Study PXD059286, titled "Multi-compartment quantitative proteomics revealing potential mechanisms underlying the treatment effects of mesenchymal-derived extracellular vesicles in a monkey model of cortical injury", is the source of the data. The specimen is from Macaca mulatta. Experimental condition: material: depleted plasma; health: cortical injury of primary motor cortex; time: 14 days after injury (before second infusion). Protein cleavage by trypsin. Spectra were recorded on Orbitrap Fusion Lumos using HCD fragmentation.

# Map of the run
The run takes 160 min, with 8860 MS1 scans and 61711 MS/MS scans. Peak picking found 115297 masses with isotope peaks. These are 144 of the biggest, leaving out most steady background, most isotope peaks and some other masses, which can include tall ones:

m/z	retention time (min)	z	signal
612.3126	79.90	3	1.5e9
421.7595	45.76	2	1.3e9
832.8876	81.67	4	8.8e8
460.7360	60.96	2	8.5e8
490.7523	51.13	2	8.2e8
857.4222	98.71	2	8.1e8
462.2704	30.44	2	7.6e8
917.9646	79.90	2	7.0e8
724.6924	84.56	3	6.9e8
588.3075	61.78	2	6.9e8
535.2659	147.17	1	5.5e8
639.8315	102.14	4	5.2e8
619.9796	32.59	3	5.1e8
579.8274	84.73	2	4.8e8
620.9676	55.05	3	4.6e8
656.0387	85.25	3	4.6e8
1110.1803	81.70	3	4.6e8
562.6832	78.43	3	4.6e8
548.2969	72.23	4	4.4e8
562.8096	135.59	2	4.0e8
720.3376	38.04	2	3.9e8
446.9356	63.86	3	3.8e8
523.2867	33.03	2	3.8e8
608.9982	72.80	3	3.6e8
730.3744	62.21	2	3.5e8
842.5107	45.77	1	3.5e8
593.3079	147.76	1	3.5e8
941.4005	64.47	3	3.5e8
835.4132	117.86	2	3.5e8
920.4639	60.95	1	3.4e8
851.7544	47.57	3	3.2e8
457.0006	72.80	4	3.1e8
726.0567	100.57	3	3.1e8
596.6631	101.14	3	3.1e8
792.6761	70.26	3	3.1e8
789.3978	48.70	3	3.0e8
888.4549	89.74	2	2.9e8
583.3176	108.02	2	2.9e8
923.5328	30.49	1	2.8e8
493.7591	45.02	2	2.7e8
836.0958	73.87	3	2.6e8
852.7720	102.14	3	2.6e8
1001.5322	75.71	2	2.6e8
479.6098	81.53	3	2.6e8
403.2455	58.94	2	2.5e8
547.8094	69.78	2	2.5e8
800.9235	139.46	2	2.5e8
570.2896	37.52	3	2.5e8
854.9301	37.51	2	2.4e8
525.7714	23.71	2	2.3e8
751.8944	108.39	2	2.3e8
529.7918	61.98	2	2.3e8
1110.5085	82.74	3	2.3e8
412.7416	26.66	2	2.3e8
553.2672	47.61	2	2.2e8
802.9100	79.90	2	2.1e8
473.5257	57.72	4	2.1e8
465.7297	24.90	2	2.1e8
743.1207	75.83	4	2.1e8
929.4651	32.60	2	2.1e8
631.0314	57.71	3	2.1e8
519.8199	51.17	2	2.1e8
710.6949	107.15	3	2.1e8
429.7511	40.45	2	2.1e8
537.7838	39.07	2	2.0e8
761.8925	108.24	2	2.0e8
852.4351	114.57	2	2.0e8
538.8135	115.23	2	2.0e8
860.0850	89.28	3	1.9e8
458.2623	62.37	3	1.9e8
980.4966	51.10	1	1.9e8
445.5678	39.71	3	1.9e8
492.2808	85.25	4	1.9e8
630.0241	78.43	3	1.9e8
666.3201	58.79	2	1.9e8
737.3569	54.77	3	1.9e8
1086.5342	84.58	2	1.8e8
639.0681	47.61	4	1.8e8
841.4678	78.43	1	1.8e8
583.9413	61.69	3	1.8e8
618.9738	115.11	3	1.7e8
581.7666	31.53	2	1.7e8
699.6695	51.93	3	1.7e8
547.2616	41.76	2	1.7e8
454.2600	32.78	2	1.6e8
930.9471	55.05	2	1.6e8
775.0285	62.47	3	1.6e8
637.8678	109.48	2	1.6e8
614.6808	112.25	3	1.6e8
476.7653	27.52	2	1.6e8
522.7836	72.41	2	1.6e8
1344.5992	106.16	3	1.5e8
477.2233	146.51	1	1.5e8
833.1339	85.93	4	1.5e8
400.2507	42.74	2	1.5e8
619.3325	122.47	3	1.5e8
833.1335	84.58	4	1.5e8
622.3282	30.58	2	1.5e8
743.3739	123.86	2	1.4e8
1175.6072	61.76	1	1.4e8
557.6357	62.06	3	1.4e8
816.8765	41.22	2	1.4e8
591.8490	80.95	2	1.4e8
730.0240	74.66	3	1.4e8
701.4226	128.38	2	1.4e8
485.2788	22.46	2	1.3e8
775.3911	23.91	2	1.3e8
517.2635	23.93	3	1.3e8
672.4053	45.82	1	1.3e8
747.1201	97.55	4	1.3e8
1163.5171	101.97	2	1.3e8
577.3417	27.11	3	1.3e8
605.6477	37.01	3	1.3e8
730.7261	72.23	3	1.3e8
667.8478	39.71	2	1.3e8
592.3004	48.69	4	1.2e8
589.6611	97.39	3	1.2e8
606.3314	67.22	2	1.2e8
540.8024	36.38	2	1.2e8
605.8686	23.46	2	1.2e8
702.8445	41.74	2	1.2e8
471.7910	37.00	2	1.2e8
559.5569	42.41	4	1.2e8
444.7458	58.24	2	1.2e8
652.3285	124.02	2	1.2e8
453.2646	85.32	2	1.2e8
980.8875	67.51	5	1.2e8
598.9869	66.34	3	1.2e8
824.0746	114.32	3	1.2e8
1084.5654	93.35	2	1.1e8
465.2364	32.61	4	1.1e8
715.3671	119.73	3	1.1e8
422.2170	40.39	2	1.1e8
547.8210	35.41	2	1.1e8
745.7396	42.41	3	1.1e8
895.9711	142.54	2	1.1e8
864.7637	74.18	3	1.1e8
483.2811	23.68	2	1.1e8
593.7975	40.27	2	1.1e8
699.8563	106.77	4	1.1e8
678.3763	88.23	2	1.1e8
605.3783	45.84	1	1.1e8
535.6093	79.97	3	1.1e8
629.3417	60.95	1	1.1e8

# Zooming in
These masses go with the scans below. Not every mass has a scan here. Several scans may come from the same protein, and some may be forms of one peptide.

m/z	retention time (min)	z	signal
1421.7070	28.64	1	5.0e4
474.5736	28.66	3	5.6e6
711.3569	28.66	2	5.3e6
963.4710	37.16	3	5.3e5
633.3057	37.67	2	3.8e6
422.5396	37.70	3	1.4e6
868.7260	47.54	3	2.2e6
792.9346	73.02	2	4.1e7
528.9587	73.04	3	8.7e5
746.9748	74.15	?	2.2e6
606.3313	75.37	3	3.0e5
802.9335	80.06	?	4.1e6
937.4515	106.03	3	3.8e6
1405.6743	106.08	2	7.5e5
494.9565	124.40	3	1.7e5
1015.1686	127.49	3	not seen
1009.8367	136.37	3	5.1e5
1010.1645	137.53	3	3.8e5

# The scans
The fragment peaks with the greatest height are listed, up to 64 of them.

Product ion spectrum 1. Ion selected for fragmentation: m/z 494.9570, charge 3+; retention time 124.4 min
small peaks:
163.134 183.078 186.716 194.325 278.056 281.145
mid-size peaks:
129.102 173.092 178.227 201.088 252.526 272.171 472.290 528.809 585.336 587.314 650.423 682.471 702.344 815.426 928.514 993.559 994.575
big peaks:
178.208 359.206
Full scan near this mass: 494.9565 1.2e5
Ion assignments: {"173.092": "a2", "183.078": "b2-H2O", "201.088": "b2", "272.171": "y2", "359.206": "y3", "472.290": "y4", "528.809": "y9++", "587.314": "y5", "650.423": "b6-H2O", "702.344": "y6", "815.426": "y7", "928.514": "y8", "993.559": "b9-H2O"}
Candidates, best first:
- EALIKILDDLSPR - almost certain
Source protein: Inter-alpha-trypsin inhibitor heavy chain 4 (ITIH4, F7GAF7)

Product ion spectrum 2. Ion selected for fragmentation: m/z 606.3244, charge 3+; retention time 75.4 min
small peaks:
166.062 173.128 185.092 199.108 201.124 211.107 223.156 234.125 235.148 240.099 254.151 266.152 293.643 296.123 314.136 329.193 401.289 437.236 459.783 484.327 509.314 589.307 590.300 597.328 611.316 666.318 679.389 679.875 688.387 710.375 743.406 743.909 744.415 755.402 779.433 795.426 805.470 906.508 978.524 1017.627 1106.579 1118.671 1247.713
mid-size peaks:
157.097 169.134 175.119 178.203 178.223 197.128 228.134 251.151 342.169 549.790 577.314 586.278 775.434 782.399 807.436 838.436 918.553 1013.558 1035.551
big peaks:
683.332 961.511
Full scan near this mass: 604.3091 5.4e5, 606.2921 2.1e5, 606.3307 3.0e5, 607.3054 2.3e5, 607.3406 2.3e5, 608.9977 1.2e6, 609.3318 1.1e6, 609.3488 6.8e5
Ion assignments: {"157.097": "a2", "175.119": "y1", "185.092": "b2", "296.123": "b3-H2O", "314.136": "b3", "401.289": "y3", "459.783": "y8++", "509.314": "y9++", "577.314": "y15+++", "679.389": "y12-H2O++", "679.875": "y12-NH3++", "688.387": "y12++", "743.406": "y13-H2O++", "743.909": "y13-NH3++", "744.415": "y13-NH3++ M+1", "805.470": "y7", "918.553": "y8", "1017.627": "y9", "1118.671": "y10", "1247.713": "y11"}
Candidates, best first:
- SPEQQETVLD[Dehydrated]GHLIIR - highly likely
Source protein: Inter-alpha-trypsin inhibitor heavy chain 4 (ITIH4, F7GAF7)

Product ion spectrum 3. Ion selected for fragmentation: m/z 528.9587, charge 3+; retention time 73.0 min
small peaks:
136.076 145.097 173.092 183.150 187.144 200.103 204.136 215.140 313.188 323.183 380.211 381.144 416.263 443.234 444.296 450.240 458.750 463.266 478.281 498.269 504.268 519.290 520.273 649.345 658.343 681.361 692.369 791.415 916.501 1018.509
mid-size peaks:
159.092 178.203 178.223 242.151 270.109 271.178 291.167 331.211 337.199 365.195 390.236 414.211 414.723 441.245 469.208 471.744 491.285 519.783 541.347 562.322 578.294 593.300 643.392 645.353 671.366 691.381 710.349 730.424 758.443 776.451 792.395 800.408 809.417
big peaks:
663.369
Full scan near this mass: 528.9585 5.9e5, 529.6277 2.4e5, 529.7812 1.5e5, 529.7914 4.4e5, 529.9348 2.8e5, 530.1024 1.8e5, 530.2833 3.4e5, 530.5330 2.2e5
Ion assignments: {"145.097": "internal TA-CO", "173.092": "internal TA", "187.144": "internal LT-CO", "200.103": "internal QA", "204.136": "y2", "215.140": "internal LT", "242.151": "b2", "270.109": "internal GPD", "291.167": "y3", "313.188": "b3", "323.183": "y7-H2O++", "390.236": "y4", "441.245": "b4", "491.285": "y5", "498.269": "b5", "562.322": "y6", "578.294": "b6-NH3", "645.353": "y7-H2O", "663.369": "y7", "710.349": "b7", "758.443": "y8-H2O", "776.451": "y8", "791.415": "b8-H2O", "792.395": "b8-NH3", "809.417": "b8"}
Candidates, best first:
- LQAQGPDVLTATVSGK - almost certain
Source protein: Inter-alpha-trypsin inhibitor heavy chain 4 (ITIH4, F7GAF7)
Looks chimeric with: VTFHNKGAYPLSMEPIGVR, 4+, precursor 529.78. Ions: y3 331.211, y4 444.296, y5 541.347, b9 1018.509

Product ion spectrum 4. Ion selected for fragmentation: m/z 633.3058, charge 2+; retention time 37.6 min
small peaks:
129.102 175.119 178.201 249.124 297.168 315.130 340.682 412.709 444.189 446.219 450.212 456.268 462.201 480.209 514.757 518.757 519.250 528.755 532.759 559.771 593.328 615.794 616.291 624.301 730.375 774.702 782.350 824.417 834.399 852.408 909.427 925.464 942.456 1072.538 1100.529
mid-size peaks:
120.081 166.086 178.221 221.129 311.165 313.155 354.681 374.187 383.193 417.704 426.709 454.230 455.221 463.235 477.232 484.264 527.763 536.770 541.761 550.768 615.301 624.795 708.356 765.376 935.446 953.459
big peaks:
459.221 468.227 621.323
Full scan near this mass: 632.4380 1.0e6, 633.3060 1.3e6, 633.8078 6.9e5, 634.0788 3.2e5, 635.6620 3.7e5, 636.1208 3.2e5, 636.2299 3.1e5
Ion assignments: {"120.081": "F immonium", "166.086": "y1", "221.129": "internal TF-CO", "249.124": "internal TF", "311.165": "b5++", "313.155": "y2", "354.681": "b6++", "374.187": "b7-H2O++", "383.193": "b7++", "417.704": "b8-H2O++", "426.709": "b8++", "456.268": "a4", "468.227": "b9-H2O++", "477.232": "b9++", "484.264": "b4", "541.761": "b10-H2O++", "550.768": "b10++", "593.328": "a5", "621.323": "b5", "624.301": "precursor-H2O++", "624.795": "precursor-NH3++", "708.356": "b6", "765.376": "b7", "782.350": "y7", "824.417": "a8", "834.399": "b8-H2O", "852.408": "b8", "925.464": "a9", "935.446": "b9-H2O", "953.459": "b9", "1072.538": "a10", "1100.529": "b10"}
Candidates, best first:
- NRNVHSGSTFF - almost certain
Source protein: Inter-alpha-trypsin inhibitor heavy chain 4 (ITIH4, F7GAF7)

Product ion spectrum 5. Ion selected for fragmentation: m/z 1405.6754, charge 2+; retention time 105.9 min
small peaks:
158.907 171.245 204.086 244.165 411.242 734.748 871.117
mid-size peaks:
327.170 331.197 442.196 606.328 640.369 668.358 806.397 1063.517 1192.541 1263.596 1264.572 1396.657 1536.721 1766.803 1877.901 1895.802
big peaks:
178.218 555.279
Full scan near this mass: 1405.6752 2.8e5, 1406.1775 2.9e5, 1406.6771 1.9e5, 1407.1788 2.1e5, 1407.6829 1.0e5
Ion assignments: {"244.165": "y2", "331.197": "y3", "442.196": "internal PTQD", "555.279": "b5", "606.328": "y5", "640.369": "a6", "668.358": "b6", "806.397": "y7", "1063.517": "y9", "1192.541": "y10", "1263.596": "y11", "1396.657": "precursor-H2O++", "1536.721": "y14", "1766.803": "y16"}
Candidates, best first:
- LPTQDITFQTESSVAEQEAEFQSPK - highly likely
Source protein: Inter-alpha-trypsin inhibitor heavy chain 4 (ITIH4, F7GAF7)

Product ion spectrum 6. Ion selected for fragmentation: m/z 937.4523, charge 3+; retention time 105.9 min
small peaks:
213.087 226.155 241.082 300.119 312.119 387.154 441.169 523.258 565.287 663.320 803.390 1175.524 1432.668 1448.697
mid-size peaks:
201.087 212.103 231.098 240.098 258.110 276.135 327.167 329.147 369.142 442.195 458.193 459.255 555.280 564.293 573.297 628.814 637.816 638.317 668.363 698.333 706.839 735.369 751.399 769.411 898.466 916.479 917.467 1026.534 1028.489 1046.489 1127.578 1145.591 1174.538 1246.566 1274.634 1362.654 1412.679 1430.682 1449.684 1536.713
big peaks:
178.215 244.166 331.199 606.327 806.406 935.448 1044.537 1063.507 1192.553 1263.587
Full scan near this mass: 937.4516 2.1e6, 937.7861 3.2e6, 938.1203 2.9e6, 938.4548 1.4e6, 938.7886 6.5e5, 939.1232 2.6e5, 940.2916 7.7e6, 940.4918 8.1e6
The same neutral mass as scan 5, at another charge and at about the same time. Recurring here: that scan's y2, y3, y5, y7, y9, y10, y11 and y14.
Ion assignments: {"201.087": "internal AE", "213.087": "internal TE-H2O", "226.155": "y2-H2O", "231.098": "internal TE", "240.098": "internal EQ-H2O", "244.166": "y2", "258.110": "internal EQ", "276.135": "internal FQ", "327.167": "internal PTQ", "329.147": "internal AEQ", "331.199": "y3", "369.142": "internal EQE-H2O", "387.154": "internal EQE", "442.195": "internal PTQD", "459.255": "y4", "523.258": "y9-H2O++", "555.280": "b5", "606.327": "y5", "668.363": "b6", "735.369": "y6", "751.399": "b7-H2O", "769.411": "b7", "806.406": "y7", "898.466": "b8-H2O", "916.479": "b8", "935.448": "y8", "1026.534": "b9-H2O", "1044.537": "b9", "1046.489": "y9-NH3", "1063.507": "y9", "1127.578": "b10-H2O", "1145.591": "b10", "1174.538": "y10-H2O", "1175.524": "y10-NH3", "1192.553": "y10", "1246.566": "y11-NH3", "1263.587": "y11", "1274.634": "b11", "1362.654": "y12", "1430.682": "b13-H2O", "1432.668": "y13-NH3", "1448.697": "b13", "1449.684": "y13", "1536.713": "y14"}
Candidates, best first:
- LPTQDITFQTESSVAEQEAEFQSPK - almost certain
Source protein: Inter-alpha-trypsin inhibitor heavy chain 4 (ITIH4, F7GAF7)

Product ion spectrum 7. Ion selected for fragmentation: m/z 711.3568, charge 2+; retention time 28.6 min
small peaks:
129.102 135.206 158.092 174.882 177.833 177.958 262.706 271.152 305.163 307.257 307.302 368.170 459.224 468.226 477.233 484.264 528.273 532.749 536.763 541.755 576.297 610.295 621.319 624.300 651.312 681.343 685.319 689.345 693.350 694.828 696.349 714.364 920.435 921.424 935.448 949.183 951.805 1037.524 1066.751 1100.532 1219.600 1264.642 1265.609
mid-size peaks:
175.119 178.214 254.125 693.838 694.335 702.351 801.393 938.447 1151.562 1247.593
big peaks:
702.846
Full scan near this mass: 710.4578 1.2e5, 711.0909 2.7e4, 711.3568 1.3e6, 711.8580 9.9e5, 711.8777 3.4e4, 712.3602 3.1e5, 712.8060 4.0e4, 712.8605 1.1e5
Relative to scan 4, the neutral mass is about 156.10 Da heavier. Shared peaks include that scan's b4, b5, b9++ and b10. Moved by the same mass: scan 4's y7 to 938.447 (y8 here).
Ion assignments: {"158.092": "y1-NH3", "175.119": "y1", "254.125": "b2-NH3", "271.152": "b2", "305.163": "y2-NH3", "368.170": "b3-NH3", "468.226": "b9-H2O++", "477.233": "b9++", "484.264": "b4", "541.755": "b10-H2O++", "621.319": "b5", "624.300": "b11++", "696.349": "y6-H2O", "702.351": "precursor-H2O++", "702.846": "precursor-NH3++", "714.364": "y6", "801.393": "y7", "920.435": "y8-H2O", "921.424": "y8-NH3", "935.448": "b9-H2O", "938.447": "y8", "1037.524": "y9", "1100.532": "b10", "1151.562": "y10", "1219.600": "a11", "1247.593": "b11"}
Candidates, best first:
- NRNVHSGSTFFR - almost certain
Source protein: Inter-alpha-trypsin inhibitor heavy chain 4 (ITIH4, F7GAF7)

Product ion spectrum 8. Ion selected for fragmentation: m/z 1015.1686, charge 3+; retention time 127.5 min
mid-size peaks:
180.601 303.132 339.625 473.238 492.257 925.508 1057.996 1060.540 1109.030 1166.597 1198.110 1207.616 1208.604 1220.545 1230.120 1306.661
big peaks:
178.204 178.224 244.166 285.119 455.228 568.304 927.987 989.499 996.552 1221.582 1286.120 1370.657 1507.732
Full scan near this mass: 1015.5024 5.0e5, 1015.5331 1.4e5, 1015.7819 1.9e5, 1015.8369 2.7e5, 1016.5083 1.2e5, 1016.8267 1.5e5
Ion assignments: {"244.166": "y2", "303.132": "internal SGGT", "455.228": "b6-H2O", "473.238": "b6", "492.257": "y4", "568.304": "b7-H2O", "925.508": "y9-CH4SO", "989.499": "y9", "1060.540": "y10", "1109.030": "y19++", "1207.616": "y11", "1286.120": "y22++", "1370.657": "y12", "1507.732": "y13"}
Candidates, best first:
- AVSGGTIQIENGYFVHYFAPEGLTTM[Oxidation]PK - highly likely
Source protein: Inter-alpha-trypsin inhibitor heavy chain 4 (ITIH4, F7GAF7)

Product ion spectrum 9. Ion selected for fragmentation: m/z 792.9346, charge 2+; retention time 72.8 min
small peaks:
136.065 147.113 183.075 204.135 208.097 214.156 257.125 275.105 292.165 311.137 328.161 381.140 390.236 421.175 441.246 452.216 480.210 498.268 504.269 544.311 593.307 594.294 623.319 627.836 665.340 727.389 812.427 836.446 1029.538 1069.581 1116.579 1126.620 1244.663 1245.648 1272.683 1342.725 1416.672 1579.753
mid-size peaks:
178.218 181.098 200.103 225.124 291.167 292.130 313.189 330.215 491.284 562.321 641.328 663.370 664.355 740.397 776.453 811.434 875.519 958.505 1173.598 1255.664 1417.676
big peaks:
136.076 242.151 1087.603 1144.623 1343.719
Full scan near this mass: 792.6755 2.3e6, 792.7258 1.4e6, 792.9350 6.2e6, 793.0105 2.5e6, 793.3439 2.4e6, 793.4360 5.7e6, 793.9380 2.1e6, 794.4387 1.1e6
Same neutral mass as scan 3, at another charge and at about the same time. Shared peaks include that scan's b5, y2, y3, y4, y5, y6, y7 and y8.
Ion assignments: {"147.113": "y1", "200.103": "internal QA", "204.135": "y2", "214.156": "a2", "225.124": "b2-NH3", "242.151": "b2", "257.125": "internal AQG", "291.167": "y3", "313.189": "b3", "328.161": "internal QAQ", "390.236": "y4", "441.246": "b4", "491.284": "y5", "498.268": "b5", "562.321": "y6", "627.836": "y13-H2O++", "663.370": "y7", "727.389": "y15-H2O++", "776.453": "y8", "875.519": "y9", "1087.603": "y11", "1126.620": "y12-H2O", "1144.623": "y12", "1255.664": "y13-NH3", "1272.683": "y13", "1343.719": "y14"}
Candidates, best first:
- LQAQGPDVLTATVSGK - almost certain
Source protein: Inter-alpha-trypsin inhibitor heavy chain 4 (ITIH4, F7GAF7)
Looks chimeric with: YQEDTC[Carbamidomethyl]YGDAGSAFAVHDLEK, 3+, precursor 792.68. Ions: b2 292.130, b3 421.175, y4 504.269, y5 641.328, y6 740.397, y7 811.434, y8 958.505, y9 1029.538, y11 1173.598, y14 1416.672, y15 1579.753

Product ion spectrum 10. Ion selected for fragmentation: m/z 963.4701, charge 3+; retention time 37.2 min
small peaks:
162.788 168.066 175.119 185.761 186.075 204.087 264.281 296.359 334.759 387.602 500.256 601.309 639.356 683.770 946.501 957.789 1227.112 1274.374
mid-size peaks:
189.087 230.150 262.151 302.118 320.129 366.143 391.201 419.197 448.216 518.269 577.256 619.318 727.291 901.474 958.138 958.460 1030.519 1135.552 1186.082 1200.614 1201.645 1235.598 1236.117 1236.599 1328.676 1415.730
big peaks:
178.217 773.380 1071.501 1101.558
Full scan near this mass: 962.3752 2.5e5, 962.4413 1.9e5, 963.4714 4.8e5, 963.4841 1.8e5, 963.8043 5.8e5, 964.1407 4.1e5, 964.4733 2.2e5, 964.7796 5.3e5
Ion assignments: {"175.119": "y1", "189.087": "b2", "230.150": "internal TK", "262.151": "y2", "302.118": "b3-H2O", "320.129": "b3", "391.201": "y3", "419.197": "b4", "448.216": "y4", "500.256": "b5-H2O", "518.269": "b5", "577.256": "y5", "601.309": "b6-H2O", "619.318": "b6", "727.291": "internal PEDQEQ", "773.380": "y7", "901.474": "y8", "957.789": "precursor-NH3+++", "958.460": "y17++", "1030.519": "y9", "1071.501": "y19++", "1101.558": "y10", "1135.552": "y20++", "1186.082": "y21++", "1200.614": "y11", "1227.112": "y22-NH3++", "1235.598": "y22++", "1328.676": "y12", "1415.730": "y13"}
Candidates, best first:
- TSMVVTKPEDQEQSQVAEKPVEGESR - almost certain
Source protein: Inter-alpha-trypsin inhibitor heavy chain 4 (ITIH4, F7GAF7)

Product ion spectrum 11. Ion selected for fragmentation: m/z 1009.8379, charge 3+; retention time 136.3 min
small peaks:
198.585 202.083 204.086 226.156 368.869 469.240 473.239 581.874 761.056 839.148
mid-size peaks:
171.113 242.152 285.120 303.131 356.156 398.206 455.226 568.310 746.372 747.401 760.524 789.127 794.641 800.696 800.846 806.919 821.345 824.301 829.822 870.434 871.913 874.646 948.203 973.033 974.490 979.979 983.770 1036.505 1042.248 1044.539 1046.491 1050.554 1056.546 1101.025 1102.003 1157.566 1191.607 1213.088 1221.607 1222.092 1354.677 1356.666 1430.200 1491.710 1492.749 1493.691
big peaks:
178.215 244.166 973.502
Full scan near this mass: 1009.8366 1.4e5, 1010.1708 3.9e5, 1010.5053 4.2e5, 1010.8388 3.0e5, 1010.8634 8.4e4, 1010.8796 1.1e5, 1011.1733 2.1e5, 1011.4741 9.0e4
Against scan 8, the neutral mass is about 15.99 Da lighter. The peaks in common include scan 8's b6 and y2. Moved by the same mass: scan 8's y9 to 973.502, y10 to 1044.539, y11 to 1191.607, y12 to 1354.677, y13 to 1491.710.
Ion assignments: {"171.113": "b2", "202.083": "internal SGG", "226.156": "y2-H2O", "244.166": "y2", "303.131": "internal SGGT", "455.226": "b6-H2O", "473.239": "b6", "568.310": "b7-H2O", "746.372": "y13++", "747.401": "y7", "973.502": "y9", "1036.505": "y18++", "1044.539": "y10", "1101.025": "y19++", "1157.566": "y20++", "1191.607": "y11", "1213.088": "y21-NH3++", "1221.607": "y21++", "1354.677": "y12", "1491.710": "y13"}
Candidates, best first:
- AVSGGTIQIENGYFVHYFAPEGLTTMPK - highly likely
Source protein: Inter-alpha-trypsin inhibitor heavy chain 4 (ITIH4, F7GAF7)

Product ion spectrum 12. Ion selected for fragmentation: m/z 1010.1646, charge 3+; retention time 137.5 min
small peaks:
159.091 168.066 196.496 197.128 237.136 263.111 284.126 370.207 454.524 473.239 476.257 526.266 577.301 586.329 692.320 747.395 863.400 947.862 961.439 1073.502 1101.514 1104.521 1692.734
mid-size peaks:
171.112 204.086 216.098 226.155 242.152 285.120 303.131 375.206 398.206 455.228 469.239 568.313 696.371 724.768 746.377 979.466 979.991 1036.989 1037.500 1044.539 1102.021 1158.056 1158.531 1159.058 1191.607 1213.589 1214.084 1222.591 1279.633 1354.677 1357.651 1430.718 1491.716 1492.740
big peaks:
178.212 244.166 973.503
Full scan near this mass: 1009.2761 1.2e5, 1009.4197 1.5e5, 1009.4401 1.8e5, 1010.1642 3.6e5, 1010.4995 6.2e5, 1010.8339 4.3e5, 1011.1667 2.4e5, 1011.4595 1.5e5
Relative to scan 11, the neutral mass is about 0.98 Da heavier. Recurring here: that scan's y2, y7, y9, y10, y11, y12, y13 and y13++. Moved by the same mass, divided by the ion's charge: scan 11's y18++ to 1036.989, y19++ to 1101.514, y20++ to 1158.056.
Ion assignments: {"171.112": "b2", "216.098": "internal GGT", "226.155": "y2-H2O", "237.136": "internal VH", "242.152": "internal IQ", "244.166": "y2", "284.126": "internal PEG", "303.131": "internal SGGT", "375.206": "y3", "455.228": "b6-H2O", "473.239": "b6", "476.257": "y4", "568.313": "b7-H2O", "577.301": "y5", "586.329": "b7", "696.371": "b8-H2O", "746.377": "y13++", "747.395": "y7", "973.503": "y9", "979.466": "y17++", "1036.989": "y18++", "1044.539": "y10", "1101.514": "y19++", "1102.021": "y19++ M+1", "1158.056": "y20++", "1191.607": "y11", "1213.589": "y21-NH3++", "1214.084": "y21-NH3++ M+1", "1354.677": "y12", "1357.651": "y24++", "1491.716": "y13"}
Candidates, best first:
- AVSGGTIQIEN[Deamidated]GYFVHYFAPEGLTTMPK - highly likely
Source protein: Inter-alpha-trypsin inhibitor heavy chain 4 (ITIH4, F7GAF7)

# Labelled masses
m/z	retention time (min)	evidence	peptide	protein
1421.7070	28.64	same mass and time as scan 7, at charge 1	NRNVHSGSTFFR	ITIH4
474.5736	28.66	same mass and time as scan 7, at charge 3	NRNVHSGSTFFR	ITIH4
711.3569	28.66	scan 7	NRNVHSGSTFFR	ITIH4
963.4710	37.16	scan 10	TSMVVTKPEDQEQSQVAEKPVEGESR	ITIH4
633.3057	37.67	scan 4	NRNVHSGSTFF	ITIH4
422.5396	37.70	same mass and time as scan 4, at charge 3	NRNVHSGSTFF	ITIH4
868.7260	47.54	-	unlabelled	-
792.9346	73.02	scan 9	LQAQGPDVLTATVSGK	ITIH4
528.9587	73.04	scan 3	LQAQGPDVLTATVSGK	ITIH4
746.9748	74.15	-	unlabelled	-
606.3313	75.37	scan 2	SPEQQETVLD[Dehydrated]GHLIIR	ITIH4
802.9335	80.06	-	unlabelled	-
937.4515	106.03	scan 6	LPTQDITFQTESSVAEQEAEFQSPK	ITIH4
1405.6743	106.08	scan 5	LPTQDITFQTESSVAEQEAEFQSPK	ITIH4
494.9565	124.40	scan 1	EALIKILDDLSPR	ITIH4
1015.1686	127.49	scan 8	AVSGGTIQIENGYFVHYFAPEGLTTM[Oxidation]PK	ITIH4
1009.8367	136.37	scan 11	AVSGGTIQIENGYFVHYFAPEGLTTMPK	ITIH4
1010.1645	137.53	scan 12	AVSGGTIQIEN[Deamidated]GYFVHYFAPEGLTTMPK	ITIH4

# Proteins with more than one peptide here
- Scans 1, 2, 3, 4, 5, 6, 7, 8, 9, 10, 11 and 12: 8 peptides of Inter-alpha-trypsin inhibitor heavy chain 4 (ITIH4, F7GAF7). These scans cover residues 225-240, 246-273, 295-307, 497-537 and 589-626 of its 926 residues.